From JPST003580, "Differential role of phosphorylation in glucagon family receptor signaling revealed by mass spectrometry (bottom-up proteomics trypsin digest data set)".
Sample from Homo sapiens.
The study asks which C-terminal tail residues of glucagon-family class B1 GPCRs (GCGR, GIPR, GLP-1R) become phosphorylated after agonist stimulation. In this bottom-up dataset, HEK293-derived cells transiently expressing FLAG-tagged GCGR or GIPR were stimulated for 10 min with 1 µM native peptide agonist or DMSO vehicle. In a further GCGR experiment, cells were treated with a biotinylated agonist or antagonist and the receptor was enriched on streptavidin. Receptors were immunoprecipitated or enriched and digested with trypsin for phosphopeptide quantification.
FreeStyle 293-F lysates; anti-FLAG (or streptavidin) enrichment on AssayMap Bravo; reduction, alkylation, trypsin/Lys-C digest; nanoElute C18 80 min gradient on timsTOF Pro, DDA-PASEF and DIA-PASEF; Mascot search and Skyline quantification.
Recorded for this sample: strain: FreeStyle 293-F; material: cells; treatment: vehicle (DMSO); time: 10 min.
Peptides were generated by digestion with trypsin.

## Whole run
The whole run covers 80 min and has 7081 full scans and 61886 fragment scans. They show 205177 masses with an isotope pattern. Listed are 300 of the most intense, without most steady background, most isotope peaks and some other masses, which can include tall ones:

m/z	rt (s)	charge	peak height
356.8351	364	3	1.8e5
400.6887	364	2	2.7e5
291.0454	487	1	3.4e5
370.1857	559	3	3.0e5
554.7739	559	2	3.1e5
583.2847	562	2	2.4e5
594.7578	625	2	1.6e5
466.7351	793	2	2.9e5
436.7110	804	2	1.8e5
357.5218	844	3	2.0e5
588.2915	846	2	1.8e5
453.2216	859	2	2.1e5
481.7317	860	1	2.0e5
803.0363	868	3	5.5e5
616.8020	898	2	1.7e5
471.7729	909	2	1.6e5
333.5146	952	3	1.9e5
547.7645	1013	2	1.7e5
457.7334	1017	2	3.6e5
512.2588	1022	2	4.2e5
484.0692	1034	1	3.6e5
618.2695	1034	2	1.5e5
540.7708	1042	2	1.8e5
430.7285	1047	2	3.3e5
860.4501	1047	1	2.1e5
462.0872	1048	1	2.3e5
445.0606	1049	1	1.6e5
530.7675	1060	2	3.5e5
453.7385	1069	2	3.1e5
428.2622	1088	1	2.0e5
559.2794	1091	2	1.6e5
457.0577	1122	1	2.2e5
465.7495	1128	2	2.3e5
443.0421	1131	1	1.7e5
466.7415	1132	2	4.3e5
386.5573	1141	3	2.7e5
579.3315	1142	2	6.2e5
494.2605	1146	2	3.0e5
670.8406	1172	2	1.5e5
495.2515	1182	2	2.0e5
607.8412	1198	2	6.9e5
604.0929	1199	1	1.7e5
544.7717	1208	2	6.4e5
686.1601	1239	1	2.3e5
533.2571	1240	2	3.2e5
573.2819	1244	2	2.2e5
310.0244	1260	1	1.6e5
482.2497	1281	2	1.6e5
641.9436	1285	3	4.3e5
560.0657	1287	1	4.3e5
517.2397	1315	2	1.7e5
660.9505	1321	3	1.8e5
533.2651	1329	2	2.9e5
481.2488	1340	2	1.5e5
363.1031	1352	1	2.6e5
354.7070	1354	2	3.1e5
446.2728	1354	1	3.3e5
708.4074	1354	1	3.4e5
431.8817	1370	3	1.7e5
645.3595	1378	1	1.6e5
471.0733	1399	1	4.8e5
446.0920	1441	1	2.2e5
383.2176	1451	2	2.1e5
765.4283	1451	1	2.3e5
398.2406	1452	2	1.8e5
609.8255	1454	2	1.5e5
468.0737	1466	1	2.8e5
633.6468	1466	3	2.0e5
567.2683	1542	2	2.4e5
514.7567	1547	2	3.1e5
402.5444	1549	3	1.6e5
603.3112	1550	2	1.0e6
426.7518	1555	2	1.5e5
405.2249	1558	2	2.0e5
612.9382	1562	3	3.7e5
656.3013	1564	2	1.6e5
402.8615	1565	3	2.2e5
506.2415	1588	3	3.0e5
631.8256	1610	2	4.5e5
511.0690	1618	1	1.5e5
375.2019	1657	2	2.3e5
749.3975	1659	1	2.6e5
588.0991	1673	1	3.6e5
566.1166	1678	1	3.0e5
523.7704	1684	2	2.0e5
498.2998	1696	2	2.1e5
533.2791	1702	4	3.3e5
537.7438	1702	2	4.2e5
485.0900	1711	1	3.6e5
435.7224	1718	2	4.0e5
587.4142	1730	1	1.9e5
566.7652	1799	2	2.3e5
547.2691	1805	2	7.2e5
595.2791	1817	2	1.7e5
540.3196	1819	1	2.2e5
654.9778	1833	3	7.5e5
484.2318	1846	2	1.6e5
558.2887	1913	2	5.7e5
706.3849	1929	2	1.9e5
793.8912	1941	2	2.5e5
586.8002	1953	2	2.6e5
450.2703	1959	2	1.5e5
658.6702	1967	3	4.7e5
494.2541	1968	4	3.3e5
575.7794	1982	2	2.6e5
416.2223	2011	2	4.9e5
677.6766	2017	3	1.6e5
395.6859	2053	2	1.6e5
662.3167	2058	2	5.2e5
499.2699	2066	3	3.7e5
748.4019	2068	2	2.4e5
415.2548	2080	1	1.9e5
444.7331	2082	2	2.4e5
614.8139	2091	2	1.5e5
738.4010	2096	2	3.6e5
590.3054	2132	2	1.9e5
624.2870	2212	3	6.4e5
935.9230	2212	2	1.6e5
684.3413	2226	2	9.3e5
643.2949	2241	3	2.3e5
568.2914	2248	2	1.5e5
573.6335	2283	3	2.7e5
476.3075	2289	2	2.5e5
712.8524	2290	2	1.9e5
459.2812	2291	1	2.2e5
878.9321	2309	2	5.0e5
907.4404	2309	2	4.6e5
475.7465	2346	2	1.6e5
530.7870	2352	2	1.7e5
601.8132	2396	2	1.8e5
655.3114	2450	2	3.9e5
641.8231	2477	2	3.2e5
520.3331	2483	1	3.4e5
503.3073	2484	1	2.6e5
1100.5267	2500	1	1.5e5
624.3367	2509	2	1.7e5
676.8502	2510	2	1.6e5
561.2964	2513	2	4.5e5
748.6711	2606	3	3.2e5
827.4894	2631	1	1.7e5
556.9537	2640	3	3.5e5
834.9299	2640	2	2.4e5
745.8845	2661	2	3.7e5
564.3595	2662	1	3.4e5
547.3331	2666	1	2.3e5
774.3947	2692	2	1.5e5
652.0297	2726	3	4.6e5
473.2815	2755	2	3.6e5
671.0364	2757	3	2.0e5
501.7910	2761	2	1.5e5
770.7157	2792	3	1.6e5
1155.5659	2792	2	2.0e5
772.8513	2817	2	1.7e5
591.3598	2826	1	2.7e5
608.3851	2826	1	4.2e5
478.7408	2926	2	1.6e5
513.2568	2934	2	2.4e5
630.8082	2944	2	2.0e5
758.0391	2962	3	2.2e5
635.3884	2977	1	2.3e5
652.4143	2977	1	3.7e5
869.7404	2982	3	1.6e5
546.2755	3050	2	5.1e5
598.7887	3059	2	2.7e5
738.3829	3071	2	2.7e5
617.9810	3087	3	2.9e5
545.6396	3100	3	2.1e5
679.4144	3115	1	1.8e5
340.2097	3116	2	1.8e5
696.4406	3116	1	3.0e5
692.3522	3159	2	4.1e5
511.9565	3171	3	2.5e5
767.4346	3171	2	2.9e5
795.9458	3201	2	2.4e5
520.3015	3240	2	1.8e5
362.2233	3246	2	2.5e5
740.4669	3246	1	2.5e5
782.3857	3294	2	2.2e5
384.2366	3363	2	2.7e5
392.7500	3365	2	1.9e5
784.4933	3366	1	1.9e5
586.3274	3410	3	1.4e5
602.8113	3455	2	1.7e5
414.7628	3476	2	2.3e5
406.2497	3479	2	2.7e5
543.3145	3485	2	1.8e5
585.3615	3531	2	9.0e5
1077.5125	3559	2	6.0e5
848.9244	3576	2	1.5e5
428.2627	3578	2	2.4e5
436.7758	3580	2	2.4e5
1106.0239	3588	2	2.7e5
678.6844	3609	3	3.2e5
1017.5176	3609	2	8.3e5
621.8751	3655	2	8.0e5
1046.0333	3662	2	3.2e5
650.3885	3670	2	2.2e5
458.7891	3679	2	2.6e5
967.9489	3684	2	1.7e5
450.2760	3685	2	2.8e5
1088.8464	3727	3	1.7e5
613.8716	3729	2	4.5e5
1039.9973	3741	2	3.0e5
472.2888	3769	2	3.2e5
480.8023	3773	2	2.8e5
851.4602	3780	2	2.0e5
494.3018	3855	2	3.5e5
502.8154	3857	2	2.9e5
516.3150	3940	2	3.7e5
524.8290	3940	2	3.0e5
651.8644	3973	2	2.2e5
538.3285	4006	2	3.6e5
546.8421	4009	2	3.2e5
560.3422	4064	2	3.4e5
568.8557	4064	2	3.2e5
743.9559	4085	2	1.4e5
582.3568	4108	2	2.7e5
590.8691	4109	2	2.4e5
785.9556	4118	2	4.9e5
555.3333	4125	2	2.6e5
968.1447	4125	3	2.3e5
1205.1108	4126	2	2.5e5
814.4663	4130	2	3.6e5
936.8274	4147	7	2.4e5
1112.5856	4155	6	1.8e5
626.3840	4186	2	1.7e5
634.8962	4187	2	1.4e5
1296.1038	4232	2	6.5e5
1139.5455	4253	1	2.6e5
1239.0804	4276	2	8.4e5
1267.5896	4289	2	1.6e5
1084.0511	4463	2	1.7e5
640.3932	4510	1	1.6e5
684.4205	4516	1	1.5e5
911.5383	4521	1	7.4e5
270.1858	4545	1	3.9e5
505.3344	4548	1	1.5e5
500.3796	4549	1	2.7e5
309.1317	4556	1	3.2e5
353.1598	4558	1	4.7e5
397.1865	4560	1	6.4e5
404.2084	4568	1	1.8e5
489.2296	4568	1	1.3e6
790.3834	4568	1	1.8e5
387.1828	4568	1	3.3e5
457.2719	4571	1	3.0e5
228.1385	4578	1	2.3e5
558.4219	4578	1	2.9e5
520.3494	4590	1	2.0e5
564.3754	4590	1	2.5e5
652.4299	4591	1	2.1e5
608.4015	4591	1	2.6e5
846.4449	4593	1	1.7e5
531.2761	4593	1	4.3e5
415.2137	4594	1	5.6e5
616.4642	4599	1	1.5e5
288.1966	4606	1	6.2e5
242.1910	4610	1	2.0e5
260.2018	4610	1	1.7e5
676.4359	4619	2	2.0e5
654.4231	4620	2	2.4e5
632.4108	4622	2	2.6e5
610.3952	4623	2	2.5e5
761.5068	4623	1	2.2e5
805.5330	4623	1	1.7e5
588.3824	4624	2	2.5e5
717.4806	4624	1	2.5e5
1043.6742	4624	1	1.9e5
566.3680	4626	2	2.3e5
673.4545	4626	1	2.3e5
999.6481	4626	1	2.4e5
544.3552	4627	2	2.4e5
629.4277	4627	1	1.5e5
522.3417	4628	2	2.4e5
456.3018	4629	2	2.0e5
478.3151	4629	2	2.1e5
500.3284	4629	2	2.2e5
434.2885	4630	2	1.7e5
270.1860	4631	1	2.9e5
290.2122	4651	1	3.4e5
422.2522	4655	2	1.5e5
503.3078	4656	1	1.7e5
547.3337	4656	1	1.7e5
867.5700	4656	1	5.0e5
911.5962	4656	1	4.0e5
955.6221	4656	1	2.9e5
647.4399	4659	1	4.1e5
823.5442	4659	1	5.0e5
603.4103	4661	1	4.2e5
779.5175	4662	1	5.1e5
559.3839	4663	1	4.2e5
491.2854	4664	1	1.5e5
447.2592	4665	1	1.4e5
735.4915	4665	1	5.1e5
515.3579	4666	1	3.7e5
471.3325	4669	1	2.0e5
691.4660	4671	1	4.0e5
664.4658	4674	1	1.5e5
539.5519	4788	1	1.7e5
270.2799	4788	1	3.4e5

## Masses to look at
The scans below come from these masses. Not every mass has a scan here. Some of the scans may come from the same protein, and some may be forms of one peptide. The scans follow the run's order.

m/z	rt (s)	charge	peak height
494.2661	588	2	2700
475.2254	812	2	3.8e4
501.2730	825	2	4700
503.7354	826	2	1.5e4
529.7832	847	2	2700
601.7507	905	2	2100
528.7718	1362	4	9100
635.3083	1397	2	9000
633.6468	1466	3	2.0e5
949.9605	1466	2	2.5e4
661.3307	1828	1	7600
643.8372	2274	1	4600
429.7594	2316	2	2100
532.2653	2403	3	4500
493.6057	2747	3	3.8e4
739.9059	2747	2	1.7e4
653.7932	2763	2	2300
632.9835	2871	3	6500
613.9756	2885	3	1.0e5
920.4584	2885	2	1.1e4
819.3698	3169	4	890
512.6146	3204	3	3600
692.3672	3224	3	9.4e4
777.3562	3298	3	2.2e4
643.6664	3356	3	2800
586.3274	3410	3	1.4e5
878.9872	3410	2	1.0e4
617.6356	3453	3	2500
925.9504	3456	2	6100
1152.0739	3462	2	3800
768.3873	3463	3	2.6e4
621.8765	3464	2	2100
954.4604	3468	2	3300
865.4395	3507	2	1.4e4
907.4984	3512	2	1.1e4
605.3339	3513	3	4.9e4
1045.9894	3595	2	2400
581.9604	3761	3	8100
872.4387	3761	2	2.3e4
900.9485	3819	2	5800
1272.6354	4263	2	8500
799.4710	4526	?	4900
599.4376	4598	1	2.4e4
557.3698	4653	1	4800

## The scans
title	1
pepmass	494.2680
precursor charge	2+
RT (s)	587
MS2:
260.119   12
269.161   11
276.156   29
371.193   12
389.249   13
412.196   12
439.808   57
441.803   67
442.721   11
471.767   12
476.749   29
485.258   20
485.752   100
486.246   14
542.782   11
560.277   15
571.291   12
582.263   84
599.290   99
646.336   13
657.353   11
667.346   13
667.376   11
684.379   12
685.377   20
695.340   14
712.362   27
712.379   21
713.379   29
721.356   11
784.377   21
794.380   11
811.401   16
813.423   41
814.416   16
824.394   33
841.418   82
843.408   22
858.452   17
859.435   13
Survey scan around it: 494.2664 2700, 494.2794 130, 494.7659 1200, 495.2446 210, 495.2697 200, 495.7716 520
Suggested sequence: QANRELEK
Certainty: very low
Close rivals: [Carbamidomethyl]-QRQELEK - very low
Peak identities, taking the likeliest candidate:
276.156	y2
599.290	b5
712.379	b6
841.418	b7
657.353	y5-NH3
582.263	b5-NH3
695.340	b6-NH3
824.394	b7-NH3
571.291	a5
684.379	a6
813.423	a7
485.258	precursor-H2O 2+
485.752	precursor-NH3 2+

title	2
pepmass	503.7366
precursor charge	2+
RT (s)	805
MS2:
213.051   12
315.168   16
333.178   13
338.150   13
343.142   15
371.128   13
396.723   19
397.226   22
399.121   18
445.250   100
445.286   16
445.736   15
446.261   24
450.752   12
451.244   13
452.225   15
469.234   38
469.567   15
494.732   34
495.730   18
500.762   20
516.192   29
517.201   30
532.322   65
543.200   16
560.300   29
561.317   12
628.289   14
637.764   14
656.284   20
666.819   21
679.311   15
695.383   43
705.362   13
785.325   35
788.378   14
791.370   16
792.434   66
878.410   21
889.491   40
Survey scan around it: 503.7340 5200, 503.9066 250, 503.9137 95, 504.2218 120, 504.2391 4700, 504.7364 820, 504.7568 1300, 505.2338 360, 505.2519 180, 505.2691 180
Suggested sequence: QSAC[Carbamidomethyl]NLE[Carbamidomethyl]K
Certainty: moderate
Close rivals: none found
Peak identities:
333.178	y2
446.261	y3
560.300	y4
791.370	y6
878.410	y7
315.168	y2-H2O
543.200	b5-H2O
656.284	b6-H2O
494.732	precursor-H2O 2+

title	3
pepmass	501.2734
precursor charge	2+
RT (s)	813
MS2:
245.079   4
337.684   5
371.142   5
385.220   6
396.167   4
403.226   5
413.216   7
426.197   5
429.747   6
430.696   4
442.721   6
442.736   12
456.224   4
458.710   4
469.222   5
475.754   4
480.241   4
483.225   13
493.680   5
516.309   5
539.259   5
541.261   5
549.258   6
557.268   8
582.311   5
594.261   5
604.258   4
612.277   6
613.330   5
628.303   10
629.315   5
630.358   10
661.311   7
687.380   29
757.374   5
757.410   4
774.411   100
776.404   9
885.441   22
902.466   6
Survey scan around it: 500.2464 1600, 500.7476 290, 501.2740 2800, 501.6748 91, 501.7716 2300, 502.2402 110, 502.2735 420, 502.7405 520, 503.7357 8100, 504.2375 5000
Suggested sequence: VQSGNINAAK
Certainty: very high
Close rivals: none found
Peak identities:
403.226	y4
516.309	y5
630.358	y6
687.380	y7
774.411	y8
902.466	y9
385.220	y4-H2O
613.330	y6-NH3
757.374	y8-NH3
885.441	y9-NH3
442.736	y9-H2O 2+
413.216	internal-NINA

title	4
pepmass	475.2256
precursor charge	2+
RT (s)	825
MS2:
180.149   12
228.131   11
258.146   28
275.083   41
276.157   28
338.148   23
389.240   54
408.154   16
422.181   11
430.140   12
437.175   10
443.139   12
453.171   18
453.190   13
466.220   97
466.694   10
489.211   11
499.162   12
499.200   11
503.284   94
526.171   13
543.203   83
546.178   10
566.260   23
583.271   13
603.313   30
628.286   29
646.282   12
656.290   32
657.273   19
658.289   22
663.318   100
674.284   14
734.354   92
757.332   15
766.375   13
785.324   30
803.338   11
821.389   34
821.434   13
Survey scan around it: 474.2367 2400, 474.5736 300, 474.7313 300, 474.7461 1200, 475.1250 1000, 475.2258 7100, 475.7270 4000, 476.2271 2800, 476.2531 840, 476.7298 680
Suggested sequence: QSAC[Carbamidomethyl]NLEK
Certainty: very high
Close rivals: none found
Peak identities:
276.157	y2
389.240	y3
503.284	y4
663.318	y5
734.354	y6
821.389	y7
803.338	b7
258.146	y2-H2O
646.282	y5-NH3
430.140	b4-NH3
543.203	b5-H2O
656.290	b6-H2O
657.273	b6-NH3
785.324	b7-H2O
466.220	precursor-H2O 2+
275.083	internal-C[Carbamidomethyl]N

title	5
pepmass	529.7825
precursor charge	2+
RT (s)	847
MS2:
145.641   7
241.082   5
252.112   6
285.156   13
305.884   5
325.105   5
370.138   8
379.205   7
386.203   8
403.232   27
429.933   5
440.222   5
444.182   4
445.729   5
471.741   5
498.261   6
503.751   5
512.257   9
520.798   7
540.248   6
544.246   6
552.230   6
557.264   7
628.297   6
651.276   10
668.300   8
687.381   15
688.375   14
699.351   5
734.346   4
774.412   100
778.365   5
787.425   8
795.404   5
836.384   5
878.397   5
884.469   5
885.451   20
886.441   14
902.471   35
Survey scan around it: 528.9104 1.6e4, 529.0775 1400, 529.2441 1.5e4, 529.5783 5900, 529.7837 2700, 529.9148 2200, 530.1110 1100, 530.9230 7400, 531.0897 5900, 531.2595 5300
Suggested sequence: [Carbamidomethyl]-VQSGNINAAK
Certainty: low
Close rivals: none found
Peak identities:
403.232	y4
687.381	y7
774.412	y8
902.471	y9
285.156	b2
386.203	y4-NH3
884.469	y9-H2O
885.451	y9-NH3

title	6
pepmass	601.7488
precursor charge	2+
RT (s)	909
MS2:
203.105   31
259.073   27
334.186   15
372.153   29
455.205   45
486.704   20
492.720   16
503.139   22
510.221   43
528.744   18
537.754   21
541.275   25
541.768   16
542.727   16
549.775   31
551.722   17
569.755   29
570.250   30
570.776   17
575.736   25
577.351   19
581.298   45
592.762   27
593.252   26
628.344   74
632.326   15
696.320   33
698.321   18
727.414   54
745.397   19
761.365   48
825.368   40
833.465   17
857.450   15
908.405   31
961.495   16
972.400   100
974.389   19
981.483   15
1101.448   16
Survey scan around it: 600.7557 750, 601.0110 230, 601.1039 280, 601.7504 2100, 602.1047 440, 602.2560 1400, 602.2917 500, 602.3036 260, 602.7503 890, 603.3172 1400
Suggested sequence: TEM[Oxidation]EDLM[Oxidation]SSK
Certainty: very high
Close rivals: none found
Peak identities:
581.298	y5
696.320	y6
825.368	y7
972.400	y8
486.704	y8 2+
1101.448	y9
632.326	y6-CH4SO
761.365	y7-CH4SO
908.405	y8-CH4SO
203.105	a2
569.755	precursor-CH4SO 2+

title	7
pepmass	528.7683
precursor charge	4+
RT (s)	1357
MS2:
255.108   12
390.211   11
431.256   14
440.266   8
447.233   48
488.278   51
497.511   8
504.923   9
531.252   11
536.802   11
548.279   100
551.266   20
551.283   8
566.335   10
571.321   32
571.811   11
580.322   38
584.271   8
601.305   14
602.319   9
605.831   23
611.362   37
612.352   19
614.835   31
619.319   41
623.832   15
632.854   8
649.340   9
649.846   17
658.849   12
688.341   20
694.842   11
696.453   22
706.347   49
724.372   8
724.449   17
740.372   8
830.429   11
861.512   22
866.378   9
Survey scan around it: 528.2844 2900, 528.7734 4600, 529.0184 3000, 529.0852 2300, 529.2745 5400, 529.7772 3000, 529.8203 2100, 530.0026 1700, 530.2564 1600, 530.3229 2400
Suggested sequence: [Carbamidomethyl]-RVLGQLHGGPSSC[Carbamidomethyl]SATGTNR
Certainty: low
Close rivals: none found
Peak identities:
390.211	y3
447.233	y4
548.279	y5
619.319	y6
706.347	y7
866.378	y8
611.362	b5
724.449	b6
861.512	b7
431.256	b7 2+
488.278	b9 2+
536.802	b10 2+
580.322	b11 2+
623.832	b12 2+
531.252	y5-NH3
601.305	y6-H2O
688.341	y7-H2O
571.321	b11-H2O 2+
571.811	b11-NH3 2+
614.835	b12-H2O 2+
694.842	b13-H2O 2+
696.453	a6

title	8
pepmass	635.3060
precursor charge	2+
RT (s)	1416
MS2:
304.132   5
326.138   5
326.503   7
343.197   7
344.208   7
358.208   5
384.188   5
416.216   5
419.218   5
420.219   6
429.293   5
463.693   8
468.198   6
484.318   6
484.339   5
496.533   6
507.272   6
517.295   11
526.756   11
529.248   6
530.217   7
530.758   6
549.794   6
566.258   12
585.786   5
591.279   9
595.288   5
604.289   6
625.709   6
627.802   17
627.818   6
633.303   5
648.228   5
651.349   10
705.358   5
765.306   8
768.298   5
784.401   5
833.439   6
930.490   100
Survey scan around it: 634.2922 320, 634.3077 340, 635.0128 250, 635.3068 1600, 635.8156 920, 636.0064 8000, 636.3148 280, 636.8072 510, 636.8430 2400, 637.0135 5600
Suggested sequence: [Carbamidomethyl]-DLEAHIDSANK
Certainty: very low
Close rivals: DLEAHID[Carbamidomethyl]SANK - very low
Peak identities, taking the likeliest candidate:
419.218	y4
784.401	y7
384.188	y7-NH3 2+

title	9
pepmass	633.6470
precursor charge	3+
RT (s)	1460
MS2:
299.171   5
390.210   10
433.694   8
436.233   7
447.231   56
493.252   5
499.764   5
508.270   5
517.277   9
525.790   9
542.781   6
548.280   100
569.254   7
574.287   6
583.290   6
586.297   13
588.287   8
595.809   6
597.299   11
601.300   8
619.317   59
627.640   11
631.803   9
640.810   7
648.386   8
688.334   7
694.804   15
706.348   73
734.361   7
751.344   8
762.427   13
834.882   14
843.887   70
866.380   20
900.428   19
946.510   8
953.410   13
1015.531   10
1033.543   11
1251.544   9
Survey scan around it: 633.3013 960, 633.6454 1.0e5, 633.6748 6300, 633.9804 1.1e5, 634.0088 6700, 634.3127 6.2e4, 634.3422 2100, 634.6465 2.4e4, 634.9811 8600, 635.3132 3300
Suggested sequence: VLGQLHGGPSSC[Carbamidomethyl]SATGTNR
Certainty: very high
Close rivals: none found
Peak identities:
390.210	y3
447.231	y4
548.280	y5
619.317	y6
706.348	y7
866.380	y8
433.694	y8 2+
953.410	y9
569.254	y11 2+
1251.544	y13
694.804	y14 2+
751.344	y15 2+
843.887	y17 2+
900.428	y18 2+
648.386	b6
762.427	b8
946.510	b10
1033.543	b11
517.277	b11 2+
640.810	b13 2+
601.300	y6-H2O
688.334	y7-H2O
834.882	y17-H2O 2+
1015.531	b11-H2O
508.270	b11-H2O 2+
588.287	b12-H2O 2+
631.803	b13-H2O 2+
627.640	precursor-H2O 3+
299.171	internal-LGQ
436.233	internal-GQLH

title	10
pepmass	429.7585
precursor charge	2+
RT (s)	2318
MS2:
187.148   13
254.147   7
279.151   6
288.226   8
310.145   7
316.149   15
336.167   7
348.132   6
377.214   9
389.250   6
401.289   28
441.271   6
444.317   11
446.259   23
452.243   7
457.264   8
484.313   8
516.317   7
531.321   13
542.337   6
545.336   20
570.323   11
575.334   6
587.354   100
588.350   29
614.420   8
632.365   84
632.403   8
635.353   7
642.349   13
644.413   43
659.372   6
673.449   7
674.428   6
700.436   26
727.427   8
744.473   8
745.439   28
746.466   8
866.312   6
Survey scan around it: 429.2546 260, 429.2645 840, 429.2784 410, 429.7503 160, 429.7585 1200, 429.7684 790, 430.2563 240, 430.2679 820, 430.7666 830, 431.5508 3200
Suggested sequence: [Carbamidomethyl]-TIADIIR
Certainty: high
Close rivals: none found
Peak identities:
401.289	y3
516.317	y4
587.354	y5
700.436	y6
570.323	y5-NH3
254.147	b2-H2O

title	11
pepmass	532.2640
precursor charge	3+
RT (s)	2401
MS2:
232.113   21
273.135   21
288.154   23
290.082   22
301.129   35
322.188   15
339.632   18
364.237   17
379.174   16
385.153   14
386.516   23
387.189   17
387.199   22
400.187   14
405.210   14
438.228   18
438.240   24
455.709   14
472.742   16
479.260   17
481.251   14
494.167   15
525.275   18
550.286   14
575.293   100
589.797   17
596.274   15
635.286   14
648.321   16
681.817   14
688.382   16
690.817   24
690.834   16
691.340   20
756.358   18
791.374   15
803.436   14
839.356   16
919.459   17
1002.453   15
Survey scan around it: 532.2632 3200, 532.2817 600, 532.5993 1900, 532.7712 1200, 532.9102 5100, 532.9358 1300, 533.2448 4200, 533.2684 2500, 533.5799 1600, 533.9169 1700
Suggested sequence: [Carbamidomethyl]-DKADFC[Carbamidomethyl]IIHYAGK
Certainty: very low
Close rivals: none found
Peak identities:
438.240	y4
575.293	y5
288.154	y5 2+
688.382	y6
481.251	y8 2+
472.742	y8-NH3 2+
1002.453	b8-H2O
364.237	internal-IIH

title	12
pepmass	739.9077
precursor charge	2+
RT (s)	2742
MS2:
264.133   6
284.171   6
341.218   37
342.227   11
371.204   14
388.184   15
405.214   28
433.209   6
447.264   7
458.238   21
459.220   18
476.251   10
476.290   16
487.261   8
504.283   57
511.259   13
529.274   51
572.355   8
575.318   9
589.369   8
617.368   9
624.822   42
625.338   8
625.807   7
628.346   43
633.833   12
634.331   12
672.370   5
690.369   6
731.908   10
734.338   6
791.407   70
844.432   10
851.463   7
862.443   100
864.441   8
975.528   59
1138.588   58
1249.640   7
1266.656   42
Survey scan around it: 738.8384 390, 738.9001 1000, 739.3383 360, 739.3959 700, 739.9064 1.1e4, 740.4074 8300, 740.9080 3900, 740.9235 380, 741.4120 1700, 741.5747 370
Suggested sequence: VIQYLAYVASSHK
Certainty: very high
Close rivals: none found
Peak identities:
284.171	y2
371.204	y3
458.238	y4
529.274	y5
628.346	y6
791.407	y7
862.443	y8
975.528	y9
1138.588	y10
1266.656	y11
633.833	y11 2+
690.369	y12 2+
341.218	b3
504.283	b4
617.368	b5
851.463	b7
511.259	y5-H2O
844.432	y8-H2O
1249.640	y11-NH3
624.822	y11-H2O 2+
487.261	b4-NH3
476.290	a4
589.369	a5
405.214	internal-IQY
447.264	internal-LAYV
476.251	internal-QYLA
634.331	y11 2+ iso1

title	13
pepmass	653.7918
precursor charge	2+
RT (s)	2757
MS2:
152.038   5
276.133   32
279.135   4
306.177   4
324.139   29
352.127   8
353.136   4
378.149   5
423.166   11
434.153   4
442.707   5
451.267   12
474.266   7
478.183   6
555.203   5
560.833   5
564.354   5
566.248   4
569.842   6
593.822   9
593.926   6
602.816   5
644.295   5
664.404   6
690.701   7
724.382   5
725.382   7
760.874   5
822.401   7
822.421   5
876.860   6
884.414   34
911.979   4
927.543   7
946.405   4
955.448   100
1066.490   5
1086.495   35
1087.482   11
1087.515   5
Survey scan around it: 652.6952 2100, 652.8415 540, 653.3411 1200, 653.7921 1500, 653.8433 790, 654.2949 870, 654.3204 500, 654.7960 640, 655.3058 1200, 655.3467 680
Suggested sequence: [Carbamidomethyl]-YMAC[Carbamidomethyl]C[Carbamidomethyl]LLYR
Certainty: high
Close rivals: none found
Peak identities:
451.267	y3
564.354	y4
724.382	y5
884.414	y6
442.707	y6 2+
955.448	y7
1086.495	y8
352.127	b2
423.166	b3
324.139	a2
434.153	internal-C[Carbamidomethyl]C[Carbamidomethyl]L

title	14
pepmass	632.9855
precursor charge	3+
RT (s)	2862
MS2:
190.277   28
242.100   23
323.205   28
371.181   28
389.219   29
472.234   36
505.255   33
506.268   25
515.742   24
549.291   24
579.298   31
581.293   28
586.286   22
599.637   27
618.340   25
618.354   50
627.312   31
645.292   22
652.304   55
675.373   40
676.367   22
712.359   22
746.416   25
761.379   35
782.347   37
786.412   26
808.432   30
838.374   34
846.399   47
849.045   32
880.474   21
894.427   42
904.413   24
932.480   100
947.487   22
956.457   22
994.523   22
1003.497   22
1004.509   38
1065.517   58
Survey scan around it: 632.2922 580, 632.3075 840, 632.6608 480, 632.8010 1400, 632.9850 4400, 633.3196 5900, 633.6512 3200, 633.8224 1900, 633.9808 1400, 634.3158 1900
Suggested sequence: HSQAVEELAE[Carbamidomethyl]QLEQTK
Certainty: very low
Close rivals: none found
Peak identities:
505.255	y4
618.340	y5
746.416	y6
932.480	y7
1003.497	y8
652.304	b6
894.427	b8
627.312	precursor-NH3 3+
472.234	internal-LEQT

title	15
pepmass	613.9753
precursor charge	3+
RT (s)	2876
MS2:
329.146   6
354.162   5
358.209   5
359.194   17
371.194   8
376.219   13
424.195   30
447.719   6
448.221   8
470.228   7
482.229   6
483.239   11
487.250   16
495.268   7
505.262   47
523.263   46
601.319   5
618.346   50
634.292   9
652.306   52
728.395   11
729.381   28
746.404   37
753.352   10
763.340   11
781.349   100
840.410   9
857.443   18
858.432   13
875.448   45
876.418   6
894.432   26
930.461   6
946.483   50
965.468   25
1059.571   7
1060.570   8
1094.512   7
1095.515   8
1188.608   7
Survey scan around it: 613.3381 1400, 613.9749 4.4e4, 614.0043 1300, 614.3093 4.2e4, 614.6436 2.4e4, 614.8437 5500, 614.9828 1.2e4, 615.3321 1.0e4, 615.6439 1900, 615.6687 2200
Suggested sequence: HSQAVEELAEQLEQTK
Certainty: very high
Close rivals: none found
Peak identities:
376.219	y3
505.262	y4
618.346	y5
746.404	y6
875.448	y7
946.483	y8
1059.571	y9
1188.608	y10
424.195	b4
523.263	b5
652.306	b6
781.349	b7
894.432	b8
447.719	b8 2+
965.468	b9
483.239	b9 2+
1094.512	b10
358.209	y3-H2O
359.194	y3-NH3
487.250	y4-H2O
601.319	y5-NH3
728.395	y6-H2O
729.381	y6-NH3
857.443	y7-H2O
634.292	b6-H2O
763.340	b7-H2O
876.418	b8-H2O
495.268	a5
753.352	a7
329.146	internal-AEQ
371.194	internal-EQL
1060.570	y9 iso1
1095.515	b10 iso1

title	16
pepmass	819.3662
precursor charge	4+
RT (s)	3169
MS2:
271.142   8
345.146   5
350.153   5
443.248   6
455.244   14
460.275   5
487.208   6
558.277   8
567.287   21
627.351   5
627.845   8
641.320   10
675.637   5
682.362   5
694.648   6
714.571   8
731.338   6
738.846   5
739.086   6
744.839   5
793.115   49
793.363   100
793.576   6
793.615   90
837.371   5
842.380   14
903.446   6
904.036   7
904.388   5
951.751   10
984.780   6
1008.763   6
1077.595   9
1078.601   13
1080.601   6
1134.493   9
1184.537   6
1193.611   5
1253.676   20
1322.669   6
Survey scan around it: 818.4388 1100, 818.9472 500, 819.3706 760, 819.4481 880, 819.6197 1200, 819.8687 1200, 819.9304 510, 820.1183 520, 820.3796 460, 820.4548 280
Suggested sequence: unknown

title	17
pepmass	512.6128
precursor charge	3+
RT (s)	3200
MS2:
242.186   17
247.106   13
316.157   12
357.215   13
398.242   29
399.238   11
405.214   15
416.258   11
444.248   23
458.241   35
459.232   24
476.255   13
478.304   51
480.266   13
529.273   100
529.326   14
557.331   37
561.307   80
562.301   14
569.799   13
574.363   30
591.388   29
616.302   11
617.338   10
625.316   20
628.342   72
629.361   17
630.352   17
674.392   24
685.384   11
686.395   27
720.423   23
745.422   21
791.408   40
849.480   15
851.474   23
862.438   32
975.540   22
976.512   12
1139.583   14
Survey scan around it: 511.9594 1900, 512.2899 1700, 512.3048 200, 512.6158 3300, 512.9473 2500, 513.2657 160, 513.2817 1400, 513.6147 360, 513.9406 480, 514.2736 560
Against scan 12, the neutral mass is about 57.02 Da heavier. Shared peaks include that scan's y4, y5, y6, y7, y8 and y9. Moved by the same mass: that scan's b3 to 398.242, b4 to 561.307, b5 to 674.392.
Suggested sequence: [Carbamidomethyl]-VIQYLAYVASSHK
Certainty: moderate
Close rivals: none found
Peak identities:
458.241	y4
529.273	y5
628.342	y6
791.408	y7
862.438	y8
975.540	y9
569.799	y10 2+
398.242	b3
561.307	b4
674.392	b5
745.422	b6
625.316	y11-NH3 2+
242.186	a2
405.214	internal-IQY
476.255	internal-QYLA

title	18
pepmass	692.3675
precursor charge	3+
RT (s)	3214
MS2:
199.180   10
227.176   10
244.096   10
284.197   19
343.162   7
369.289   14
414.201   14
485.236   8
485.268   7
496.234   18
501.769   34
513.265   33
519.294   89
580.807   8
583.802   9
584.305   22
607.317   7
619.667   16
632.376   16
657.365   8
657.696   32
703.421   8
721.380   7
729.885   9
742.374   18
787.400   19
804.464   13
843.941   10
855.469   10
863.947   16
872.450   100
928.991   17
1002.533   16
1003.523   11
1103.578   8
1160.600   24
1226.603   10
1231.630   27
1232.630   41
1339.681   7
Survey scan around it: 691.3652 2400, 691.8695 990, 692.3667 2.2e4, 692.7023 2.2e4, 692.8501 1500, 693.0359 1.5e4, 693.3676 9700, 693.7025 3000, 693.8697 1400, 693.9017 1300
Suggested sequence: [Carbamidomethyl]-IIGLDQVAGMSETALPGAFK
Certainty: very low
Close rivals: IIGLDQVAGM[Carbamidomethyl]SETALPGAFK - very low
Peak identities, taking the likeliest candidate:
519.294	y5
632.376	y6
703.421	y7
804.464	y8
284.197	b2
1002.533	y10-H2O
1003.523	y10-NH3
501.769	y10-H2O 2+
343.162	internal-DQV
414.201	internal-GLDQ

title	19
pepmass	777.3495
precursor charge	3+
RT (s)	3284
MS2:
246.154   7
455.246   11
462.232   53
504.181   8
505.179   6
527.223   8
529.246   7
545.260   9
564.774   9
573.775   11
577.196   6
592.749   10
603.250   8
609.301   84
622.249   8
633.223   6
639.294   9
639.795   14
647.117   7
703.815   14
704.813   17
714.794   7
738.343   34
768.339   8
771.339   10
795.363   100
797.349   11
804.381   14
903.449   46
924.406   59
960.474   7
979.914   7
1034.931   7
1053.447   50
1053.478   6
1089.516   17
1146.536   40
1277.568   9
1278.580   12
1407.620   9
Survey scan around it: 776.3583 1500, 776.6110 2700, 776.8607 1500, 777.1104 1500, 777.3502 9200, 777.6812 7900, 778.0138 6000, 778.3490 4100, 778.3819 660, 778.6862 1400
Suggested sequence: AFVHWYVGEGMEEGEFSEAR
Certainty: very high
Close rivals: none found
Peak identities:
246.154	y2
462.232	y4
609.301	y5
738.343	y6
795.363	y7
924.406	y8
1053.447	y9
527.223	y9 2+
592.749	y10 2+
455.246	b4
804.381	b6
903.449	b7
960.474	b8
1089.516	b9
545.260	b9 2+
1146.536	b10
573.775	b10 2+
1277.568	b11
639.294	b11 2+
703.815	b12 2+
768.339	b13 2+
564.774	b10-H2O 2+
771.339	precursor-H2O 3+
639.795	b11 2+ iso1
1278.580	b11 iso1

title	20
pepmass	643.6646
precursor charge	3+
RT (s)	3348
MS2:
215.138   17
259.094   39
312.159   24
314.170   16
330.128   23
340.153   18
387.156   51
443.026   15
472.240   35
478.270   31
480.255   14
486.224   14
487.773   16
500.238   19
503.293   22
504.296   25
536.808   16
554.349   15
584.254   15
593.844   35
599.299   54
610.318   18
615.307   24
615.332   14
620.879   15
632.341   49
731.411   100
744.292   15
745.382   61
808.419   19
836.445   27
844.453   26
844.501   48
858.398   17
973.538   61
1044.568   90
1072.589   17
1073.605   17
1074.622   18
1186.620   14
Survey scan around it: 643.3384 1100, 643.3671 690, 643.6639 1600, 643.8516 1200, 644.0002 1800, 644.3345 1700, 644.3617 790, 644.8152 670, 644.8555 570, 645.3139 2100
Suggested sequence: EEVGEEAIVELVENGK[Carbamidomethyl]K
Certainty: low
Close rivals: EEVGEEAIVELVE[Carbamidomethyl]NGKK - very low; EEVGEEAIVELVENGKK[Carbamidomethyl] - very low
Peak identities, taking the likeliest candidate:
503.293	y4
632.341	y5
731.411	y6
844.501	y7
973.538	y8
536.808	y9 2+
259.094	b2
615.307	y5-NH3
478.270	y8-H2O 2+
340.153	b3-H2O
387.156	internal-GEEA

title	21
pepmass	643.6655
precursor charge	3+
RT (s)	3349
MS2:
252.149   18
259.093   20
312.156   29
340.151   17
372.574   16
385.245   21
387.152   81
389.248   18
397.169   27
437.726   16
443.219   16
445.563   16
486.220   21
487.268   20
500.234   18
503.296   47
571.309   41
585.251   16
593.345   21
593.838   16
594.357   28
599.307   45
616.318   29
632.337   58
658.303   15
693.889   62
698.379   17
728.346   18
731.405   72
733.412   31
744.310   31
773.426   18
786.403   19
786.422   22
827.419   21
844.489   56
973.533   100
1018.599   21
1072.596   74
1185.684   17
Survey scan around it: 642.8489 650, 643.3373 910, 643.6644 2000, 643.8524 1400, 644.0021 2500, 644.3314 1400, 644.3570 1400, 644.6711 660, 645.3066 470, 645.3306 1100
Suggested sequence: EEVGEEAIVELVENGK[Carbamidomethyl]K
Certainty: moderate
Close rivals: EEVGEEAIVELVENGKK[Carbamidomethyl] - very low
Peak identities, taking the likeliest candidate:
389.248	y3
503.296	y4
252.149	y4 2+
632.337	y5
731.405	y6
844.489	y7
973.533	y8
487.268	y8 2+
1072.596	y9
1185.684	y10
593.345	y10 2+
786.422	y14 2+
259.093	b2
744.310	b7
340.151	b3-H2O
397.169	b4-H2O
387.152	internal-GEEA

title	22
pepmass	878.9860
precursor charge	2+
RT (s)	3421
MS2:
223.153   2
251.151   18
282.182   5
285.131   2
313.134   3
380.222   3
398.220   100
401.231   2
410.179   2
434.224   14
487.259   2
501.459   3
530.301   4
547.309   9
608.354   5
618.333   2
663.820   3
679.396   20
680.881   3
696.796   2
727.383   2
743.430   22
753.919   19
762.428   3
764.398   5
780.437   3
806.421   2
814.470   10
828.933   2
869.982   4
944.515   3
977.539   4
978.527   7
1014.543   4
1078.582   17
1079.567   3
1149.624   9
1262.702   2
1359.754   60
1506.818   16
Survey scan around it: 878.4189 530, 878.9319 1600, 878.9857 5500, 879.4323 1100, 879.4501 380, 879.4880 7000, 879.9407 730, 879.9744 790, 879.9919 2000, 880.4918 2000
Suggested sequence: IHFPLATYAPVISAEK
Certainty: very high
Close rivals: none found
Peak identities:
434.224	y4
547.309	y5
743.430	y7
814.470	y8
977.539	y9
1078.582	y10
1149.624	y11
1262.702	y12
1359.754	y13
1506.818	y14
753.919	y14 2+
251.151	b2
398.220	b3
608.354	b5
679.396	b6
780.437	b7
1014.543	b9
762.428	b7-H2O
223.153	a2
869.982	precursor-H2O 2+
282.182	internal-PLA

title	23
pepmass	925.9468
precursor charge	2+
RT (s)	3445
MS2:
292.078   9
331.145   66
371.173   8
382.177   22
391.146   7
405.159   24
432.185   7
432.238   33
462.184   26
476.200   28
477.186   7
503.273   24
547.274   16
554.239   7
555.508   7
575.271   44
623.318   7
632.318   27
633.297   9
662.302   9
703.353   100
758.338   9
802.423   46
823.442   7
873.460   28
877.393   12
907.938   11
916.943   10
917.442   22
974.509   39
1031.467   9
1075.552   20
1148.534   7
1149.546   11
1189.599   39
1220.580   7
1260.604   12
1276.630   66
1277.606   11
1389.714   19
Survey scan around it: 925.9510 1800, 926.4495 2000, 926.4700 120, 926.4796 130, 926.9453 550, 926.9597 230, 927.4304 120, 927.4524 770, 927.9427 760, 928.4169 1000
Suggested sequence: AVC[Carbamidomethyl]MLSNTTAVAEAWAR
Certainty: very high
Close rivals: none found
Peak identities:
432.238	y3
503.273	y4
632.318	y5
703.353	y6
802.423	y7
873.460	y8
974.509	y9
1075.552	y10
1189.599	y11
1276.630	y12
1389.714	y13
331.145	b3
462.184	b4
575.271	b5
662.302	b6
877.393	b8
758.338	b7-H2O
1031.467	b10-H2O
547.274	a5
916.943	precursor-H2O 2+
917.442	precursor-NH3 2+
292.078	internal-C[Carbamidomethyl]M
391.146	internal-VC[Carbamidomethyl]M

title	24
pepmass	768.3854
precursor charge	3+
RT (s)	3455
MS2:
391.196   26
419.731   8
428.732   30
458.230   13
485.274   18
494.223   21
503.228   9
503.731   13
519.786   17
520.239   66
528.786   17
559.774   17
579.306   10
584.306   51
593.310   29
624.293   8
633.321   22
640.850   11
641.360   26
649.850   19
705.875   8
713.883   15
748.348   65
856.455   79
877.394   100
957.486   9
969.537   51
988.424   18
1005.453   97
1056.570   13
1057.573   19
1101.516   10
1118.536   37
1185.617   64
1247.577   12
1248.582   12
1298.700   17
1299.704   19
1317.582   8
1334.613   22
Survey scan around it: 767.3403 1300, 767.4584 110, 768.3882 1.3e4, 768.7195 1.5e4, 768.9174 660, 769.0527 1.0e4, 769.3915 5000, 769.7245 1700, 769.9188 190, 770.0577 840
Suggested sequence: IRELESQISELQEDLESER
Certainty: very high
Close rivals: none found
Peak identities:
391.196	y3
520.239	y4
633.321	y5
748.348	y6
877.394	y7
1005.453	y8
503.228	y8 2+
1118.536	y9
559.774	y9 2+
1247.577	y10
624.293	y10 2+
1334.613	y11
641.360	b5
856.455	b7
428.732	b7 2+
969.537	b8
485.274	b8 2+
1056.570	b9
528.786	b9 2+
1185.617	b10
593.310	b10 2+
1298.700	b11
649.850	b11 2+
713.883	b12 2+
988.424	y8-NH3
494.223	y8-H2O 2+
1101.516	y9-NH3
1317.582	y11-NH3
419.731	b7-H2O 2+
519.786	b9-H2O 2+
584.306	b10-H2O 2+
640.850	b11-H2O 2+
458.230	internal-LESQ
1248.582	y10 iso1
1299.704	b11 iso1

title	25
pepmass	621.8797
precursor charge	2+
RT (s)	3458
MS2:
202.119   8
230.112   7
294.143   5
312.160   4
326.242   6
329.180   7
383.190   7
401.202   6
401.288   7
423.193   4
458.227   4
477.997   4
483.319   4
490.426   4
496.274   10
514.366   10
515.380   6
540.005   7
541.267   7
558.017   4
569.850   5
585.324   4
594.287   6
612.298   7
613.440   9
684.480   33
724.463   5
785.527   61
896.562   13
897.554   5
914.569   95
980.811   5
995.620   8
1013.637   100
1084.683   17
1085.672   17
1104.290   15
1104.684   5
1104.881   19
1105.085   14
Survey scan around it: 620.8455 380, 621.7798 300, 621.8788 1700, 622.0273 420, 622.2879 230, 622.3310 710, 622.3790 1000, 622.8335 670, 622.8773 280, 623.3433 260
Suggested sequence: [Carbamidomethyl]-TAVETAVLLLR
Certainty: high
Close rivals: none found
Peak identities:
401.288	y3
514.366	y4
613.440	y5
684.480	y6
785.527	y7
914.569	y8
1013.637	y9
1084.683	y10
230.112	b2
329.180	b3
458.227	b4
896.562	y8-H2O
897.554	y8-NH3
995.620	y9-H2O
541.267	b5-H2O
612.298	b6-H2O
202.119	a2
326.242	internal-VLL
401.202	internal-AVET

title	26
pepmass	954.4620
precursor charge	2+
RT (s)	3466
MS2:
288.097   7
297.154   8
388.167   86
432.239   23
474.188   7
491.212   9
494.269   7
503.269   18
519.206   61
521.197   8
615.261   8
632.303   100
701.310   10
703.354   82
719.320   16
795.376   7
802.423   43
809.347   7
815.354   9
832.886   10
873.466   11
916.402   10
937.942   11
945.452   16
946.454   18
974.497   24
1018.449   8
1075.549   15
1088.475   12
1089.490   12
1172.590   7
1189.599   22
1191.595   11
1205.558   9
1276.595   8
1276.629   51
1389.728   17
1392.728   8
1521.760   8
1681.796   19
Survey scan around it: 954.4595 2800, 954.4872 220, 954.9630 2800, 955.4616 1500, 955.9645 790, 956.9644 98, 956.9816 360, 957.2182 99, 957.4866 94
Against scan 23, this peptide measures about 57.03 Da heavier. Recurring here: that scan's y6, y7, y8, y9, y10, y11, y12 and y13. Moved by the same mass: that scan's b3 to 388.167, b4 to 519.206, b6 to 719.320.
Suggested sequence: [Carbamidomethyl]-AVC[Carbamidomethyl]MLSNTTAVAEAWAR
Certainty: moderate
Close rivals: none found
Peak identities:
432.239	y3
503.269	y4
632.303	y5
703.354	y6
802.423	y7
873.466	y8
974.497	y9
1075.549	y10
1189.599	y11
1276.629	y12
1389.728	y13
388.167	b3
519.206	b4
719.320	b6
1205.558	b11
1276.595	b12
1172.590	y11-NH3
701.310	b6-H2O
815.354	b7-H2O
916.402	b8-H2O
1018.449	b9-NH3
1088.475	b10-H2O
1089.490	b10-NH3
491.212	a4
945.452	precursor-H2O 2+

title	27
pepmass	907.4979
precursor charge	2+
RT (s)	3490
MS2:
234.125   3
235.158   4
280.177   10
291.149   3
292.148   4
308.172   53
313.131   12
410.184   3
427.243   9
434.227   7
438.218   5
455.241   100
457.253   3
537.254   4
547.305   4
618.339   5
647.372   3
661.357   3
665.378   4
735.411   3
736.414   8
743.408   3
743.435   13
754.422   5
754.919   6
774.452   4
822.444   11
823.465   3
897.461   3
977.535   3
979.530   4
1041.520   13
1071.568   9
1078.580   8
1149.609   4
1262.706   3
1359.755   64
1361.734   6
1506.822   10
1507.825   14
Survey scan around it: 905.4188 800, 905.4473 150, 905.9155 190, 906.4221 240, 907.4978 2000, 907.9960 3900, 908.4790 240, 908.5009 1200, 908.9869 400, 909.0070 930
Compared with scan 22, this peptide measures about 57.02 Da heavier. The peaks in common include scan 22's y5, y7, y9, y10, y11, y12, y13 and y14. Moved by the same mass: that scan's b2 to 308.172, b3 to 455.241, b5 to 665.378, b6 to 736.414, b9 to 1071.568.
Suggested sequence: [Carbamidomethyl]-IHFPLATYAPVISAEK
Certainty: high
Close rivals: none found
Peak identities:
434.227	y4
547.305	y5
743.435	y7
977.535	y9
1078.580	y10
1149.609	y11
1262.706	y12
1359.755	y13
1506.822	y14
822.444	y15 2+
308.172	b2
455.241	b3
665.378	b5
736.414	b6
1071.568	b9
647.372	b5-H2O
280.177	a2
427.243	a3
1507.825	y14 iso1

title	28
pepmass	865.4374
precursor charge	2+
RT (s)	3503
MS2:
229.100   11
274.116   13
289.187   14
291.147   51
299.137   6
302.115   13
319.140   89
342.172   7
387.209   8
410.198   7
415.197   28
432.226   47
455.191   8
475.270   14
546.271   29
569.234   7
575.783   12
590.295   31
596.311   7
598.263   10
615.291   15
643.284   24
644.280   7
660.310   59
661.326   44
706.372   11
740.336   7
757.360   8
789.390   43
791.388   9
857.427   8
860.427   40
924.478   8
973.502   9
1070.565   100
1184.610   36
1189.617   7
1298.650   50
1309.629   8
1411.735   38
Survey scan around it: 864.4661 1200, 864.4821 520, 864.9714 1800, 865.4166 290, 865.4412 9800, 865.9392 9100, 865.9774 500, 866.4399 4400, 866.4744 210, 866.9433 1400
Suggested sequence: [Carbamidomethyl]-NFINNPLAQADWAAK
Certainty: very low
Close rivals: none found
Peak identities:
289.187	y3
475.270	y4
590.295	y5
661.326	y6
789.390	y7
860.427	y8
1070.565	y10
1184.610	y11
1298.650	y12
1411.735	y13
706.372	y13 2+
319.140	b2
432.226	b3
546.271	b4
660.310	b5
757.360	b6
302.115	b2-NH3
415.197	b3-NH3
643.284	b5-NH3
740.336	b6-NH3
291.147	a2

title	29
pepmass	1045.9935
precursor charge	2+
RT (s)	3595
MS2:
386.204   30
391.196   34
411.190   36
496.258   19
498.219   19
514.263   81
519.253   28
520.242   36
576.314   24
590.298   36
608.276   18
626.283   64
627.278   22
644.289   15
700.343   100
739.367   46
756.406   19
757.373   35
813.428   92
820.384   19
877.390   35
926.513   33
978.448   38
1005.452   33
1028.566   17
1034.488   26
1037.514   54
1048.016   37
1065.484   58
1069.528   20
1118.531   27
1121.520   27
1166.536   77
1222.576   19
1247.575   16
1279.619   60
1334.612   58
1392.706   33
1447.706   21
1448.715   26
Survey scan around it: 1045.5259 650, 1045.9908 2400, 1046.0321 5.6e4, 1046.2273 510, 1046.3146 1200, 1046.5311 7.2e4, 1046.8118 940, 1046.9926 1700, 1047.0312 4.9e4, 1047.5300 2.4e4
Against scan 24, this peptide measures about 212.16 Da lighter. The peaks in common include that scan's y3, y4, y7, y8, y9, y10 and y11. Shifted by that mass: that scan's b7 to 644.289 (b5 here), b8 to 757.373 (b6 here).
Suggested sequence: [Carbamidomethyl]-ELESQISELQEDLESER
Certainty: moderate
Close rivals: none found
Peak identities:
391.196	y3
520.242	y4
877.390	y7
1005.452	y8
1118.531	y9
1247.575	y10
1334.612	y11
1447.706	y12
644.289	b5
757.373	b6
411.190	b3-H2O
498.219	b4-H2O
626.283	b5-H2O
739.367	b6-H2O
1448.715	y12 iso1

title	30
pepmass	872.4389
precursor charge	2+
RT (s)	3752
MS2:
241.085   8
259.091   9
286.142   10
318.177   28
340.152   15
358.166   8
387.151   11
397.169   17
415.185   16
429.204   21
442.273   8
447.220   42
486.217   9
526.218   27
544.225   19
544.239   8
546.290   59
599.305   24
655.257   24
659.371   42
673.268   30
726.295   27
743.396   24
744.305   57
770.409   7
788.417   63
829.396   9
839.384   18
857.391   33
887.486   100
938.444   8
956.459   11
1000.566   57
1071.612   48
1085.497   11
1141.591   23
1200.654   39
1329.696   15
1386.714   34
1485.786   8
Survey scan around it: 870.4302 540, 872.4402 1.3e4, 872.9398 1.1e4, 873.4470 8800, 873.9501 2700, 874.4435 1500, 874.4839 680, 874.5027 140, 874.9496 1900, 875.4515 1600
Suggested sequence: EEVGEEAIVELVENGK
Certainty: very high
Close rivals: none found
Peak identities:
318.177	y3
447.220	y4
546.290	y5
659.371	y6
788.417	y7
887.486	y8
1000.566	y9
1071.612	y10
1200.654	y11
1329.696	y12
1386.714	y13
1485.786	y14
743.396	y14 2+
259.091	b2
358.166	b3
415.185	b4
544.225	b5
673.268	b6
744.305	b7
857.391	b8
956.459	b9
1085.497	b10
429.204	y4-H2O
770.409	y7-H2O
241.085	b2-H2O
340.152	b3-H2O
397.169	b4-H2O
526.218	b5-H2O
655.257	b6-H2O
726.295	b7-H2O
839.384	b8-H2O
938.444	b9-H2O
829.396	a8
286.142	internal-EVG
387.151	internal-GEEA

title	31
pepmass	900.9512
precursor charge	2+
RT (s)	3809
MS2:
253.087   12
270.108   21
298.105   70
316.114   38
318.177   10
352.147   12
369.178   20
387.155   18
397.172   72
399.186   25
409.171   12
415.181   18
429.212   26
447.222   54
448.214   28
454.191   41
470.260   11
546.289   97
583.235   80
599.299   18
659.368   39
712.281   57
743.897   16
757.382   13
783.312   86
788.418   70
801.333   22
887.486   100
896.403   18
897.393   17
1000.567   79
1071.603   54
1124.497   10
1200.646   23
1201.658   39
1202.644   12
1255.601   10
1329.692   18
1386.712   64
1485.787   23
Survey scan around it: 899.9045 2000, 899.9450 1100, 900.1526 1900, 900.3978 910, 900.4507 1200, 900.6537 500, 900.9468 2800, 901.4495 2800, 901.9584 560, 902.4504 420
Suggested sequence: [Carbamidomethyl]-EEVGEEAIVELVENGK
Certainty: low
Close rivals: EE[Carbamidomethyl]VGEEAIVELVENGK - very low; E[Carbamidomethyl]EVGEEAIVELVENGK - very low
Peak identities, taking the likeliest candidate:
318.177	y3
447.222	y4
546.289	y5
659.368	y6
788.418	y7
887.486	y8
1000.567	y9
1071.603	y10
1200.646	y11
1329.692	y12
1386.712	y13
1485.787	y14
316.114	b2
415.181	b3
801.333	b7
1255.601	b11
429.212	y4-H2O
298.105	b2-H2O
397.172	b3-H2O
454.191	b4-H2O
583.235	b5-H2O
712.281	b6-H2O
783.312	b7-H2O
896.403	b8-H2O
1124.497	b10-H2O

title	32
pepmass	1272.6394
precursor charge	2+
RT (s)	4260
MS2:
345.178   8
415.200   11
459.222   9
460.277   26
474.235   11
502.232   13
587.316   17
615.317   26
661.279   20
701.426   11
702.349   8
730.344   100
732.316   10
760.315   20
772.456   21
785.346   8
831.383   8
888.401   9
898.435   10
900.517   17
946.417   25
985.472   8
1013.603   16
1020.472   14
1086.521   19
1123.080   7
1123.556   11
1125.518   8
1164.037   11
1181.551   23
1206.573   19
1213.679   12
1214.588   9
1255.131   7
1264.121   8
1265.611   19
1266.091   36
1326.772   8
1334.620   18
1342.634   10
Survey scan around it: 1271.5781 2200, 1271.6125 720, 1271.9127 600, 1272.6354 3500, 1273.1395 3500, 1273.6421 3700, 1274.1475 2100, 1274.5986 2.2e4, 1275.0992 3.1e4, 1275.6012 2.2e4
Suggested sequence: [Carbamidomethyl]-LEGDSTDLSDQIAELQAQIAELK
Certainty: very low
Close rivals: none found
Peak identities:
460.277	y4
701.426	y6
772.456	y7
900.517	y8
1013.603	y9
1213.679	y11
1326.772	y12
1123.080	y21 2+
888.401	b8
1264.121	precursor-NH3 2+

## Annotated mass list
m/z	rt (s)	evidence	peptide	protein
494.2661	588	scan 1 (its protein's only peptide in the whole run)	QANRELEK (only a guess)	FYCO1, if the peptide is right (rests on one peptide)
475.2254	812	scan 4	QSAC[Carbamidomethyl]NLEK	MYH9
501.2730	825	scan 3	VQSGNINAAK	CCT3
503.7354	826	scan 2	QSAC[Carbamidomethyl]NLE[Carbamidomethyl]K (uncertain)	MYH9, if the peptide is right
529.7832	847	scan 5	[Carbamidomethyl]-VQSGNINAAK (only a guess)	CCT3, if the peptide is right
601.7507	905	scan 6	TEM[Oxidation]EDLM[Oxidation]SSK	MYH9
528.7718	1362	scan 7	[Carbamidomethyl]-RVLGQLHGGPSSC[Carbamidomethyl]SATGTNR (uncertain)	Protease 1 (P15636) of Achromobacter lyticus, a contaminant, if the peptide is right
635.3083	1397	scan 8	[Carbamidomethyl]-DLEAHIDSANK (only a guess)	MYH9, if the peptide is right
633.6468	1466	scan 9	VLGQLHGGPSSC[Carbamidomethyl]SATGTNR	Protease 1 (P15636) of Achromobacter lyticus, a contaminant
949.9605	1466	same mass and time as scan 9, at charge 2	VLGQLHGGPSSC[Carbamidomethyl]SATGTNR	Protease 1 (P15636) of Achromobacter lyticus, a contaminant
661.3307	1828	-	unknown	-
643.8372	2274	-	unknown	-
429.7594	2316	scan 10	[Carbamidomethyl]-TIADIIR	CCT3 (or a close relative)
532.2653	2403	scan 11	[Carbamidomethyl]-DKADFC[Carbamidomethyl]IIHYAGK (only a guess)	MYH9 (or a close relative), if the peptide is right
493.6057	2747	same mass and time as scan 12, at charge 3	VIQYLAYVASSHK	MYH9
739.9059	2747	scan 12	VIQYLAYVASSHK	MYH9
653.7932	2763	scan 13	[Carbamidomethyl]-YMAC[Carbamidomethyl]C[Carbamidomethyl]LLYR	TUBA1A (or a close relative)
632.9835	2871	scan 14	HSQAVEELAE[Carbamidomethyl]QLEQTK (only a guess)	MYH9, if the peptide is right
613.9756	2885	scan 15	HSQAVEELAEQLEQTK	MYH9
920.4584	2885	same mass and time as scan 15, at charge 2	HSQAVEELAEQLEQTK	MYH9
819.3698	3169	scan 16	unknown	-
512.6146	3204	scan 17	[Carbamidomethyl]-VIQYLAYVASSHK (uncertain)	MYH9, if the peptide is right
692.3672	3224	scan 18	[Carbamidomethyl]-IIGLDQVAGMSETALPGAFK (only a guess)	MYH9, if the peptide is right
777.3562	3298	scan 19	AFVHWYVGEGMEEGEFSEAR	TUBA1A (or a close relative)
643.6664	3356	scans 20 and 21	EEVGEEAIVELVENGK[Carbamidomethyl]K (uncertain)	MYH9, if the peptide is right
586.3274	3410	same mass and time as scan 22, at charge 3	IHFPLATYAPVISAEK	TUBA1A (or a close relative)
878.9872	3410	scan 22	IHFPLATYAPVISAEK	TUBA1A (or a close relative)
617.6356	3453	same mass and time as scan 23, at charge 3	AVC[Carbamidomethyl]MLSNTTAVAEAWAR	TUBA1C
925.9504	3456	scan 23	AVC[Carbamidomethyl]MLSNTTAVAEAWAR	TUBA1C
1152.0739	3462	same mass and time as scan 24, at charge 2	IRELESQISELQEDLESER	MYH9
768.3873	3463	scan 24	IRELESQISELQEDLESER	MYH9
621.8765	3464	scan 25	[Carbamidomethyl]-TAVETAVLLLR	CCT3
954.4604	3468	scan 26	[Carbamidomethyl]-AVC[Carbamidomethyl]MLSNTTAVAEAWAR (uncertain)	TUBA1C, if the peptide is right
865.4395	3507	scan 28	[Carbamidomethyl]-NFINNPLAQADWAAK (only a guess)	MYH9, if the peptide is right
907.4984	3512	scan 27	[Carbamidomethyl]-IHFPLATYAPVISAEK	TUBA1A (or a close relative)
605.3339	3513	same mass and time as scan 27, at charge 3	[Carbamidomethyl]-IHFPLATYAPVISAEK	TUBA1A (or a close relative)
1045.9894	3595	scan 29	[Carbamidomethyl]-ELESQISELQEDLESER (uncertain)	MYH9, if the peptide is right
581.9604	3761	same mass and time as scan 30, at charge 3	EEVGEEAIVELVENGK	MYH9
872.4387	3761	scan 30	EEVGEEAIVELVENGK	MYH9
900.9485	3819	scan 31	[Carbamidomethyl]-EEVGEEAIVELVENGK (only a guess)	MYH9, if the peptide is right
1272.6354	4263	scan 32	[Carbamidomethyl]-LEGDSTDLSDQIAELQAQIAELK (only a guess)	MYH9, if the peptide is right
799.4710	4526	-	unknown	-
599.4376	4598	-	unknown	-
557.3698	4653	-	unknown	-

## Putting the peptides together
- Scans 3, 10 and 25: 3 peptides of T-complex protein 1 subunit gamma (CCT3, P49368). These scans cover residues 22-38 and 508-518 of its 545 residues. 1 of the peptides could also come from a close relative. Scan 5 may belong here too.
- Scans 4, 6, 12, 15, 24 and 30: 6 peptides of Myosin-9 (MYH9, P35579). These scans cover residues 48-63, 187-199, 1106-1124, 1194-1209, 1434-1441 and 1504-1513 of its 1960 residues. Scans 2, 8, 11, 14, 17, 18, 20, 21, 28, 29, 31 and 32 may belong here too.
- Scans 13, 19, 22 and 27: 3 peptides of Tubulin alpha-1A chain (TUBA1A, Q71U36). These scans cover residues 265-280, 312-320 and 403-422 of its 451 residues. Each could also come from a close relative.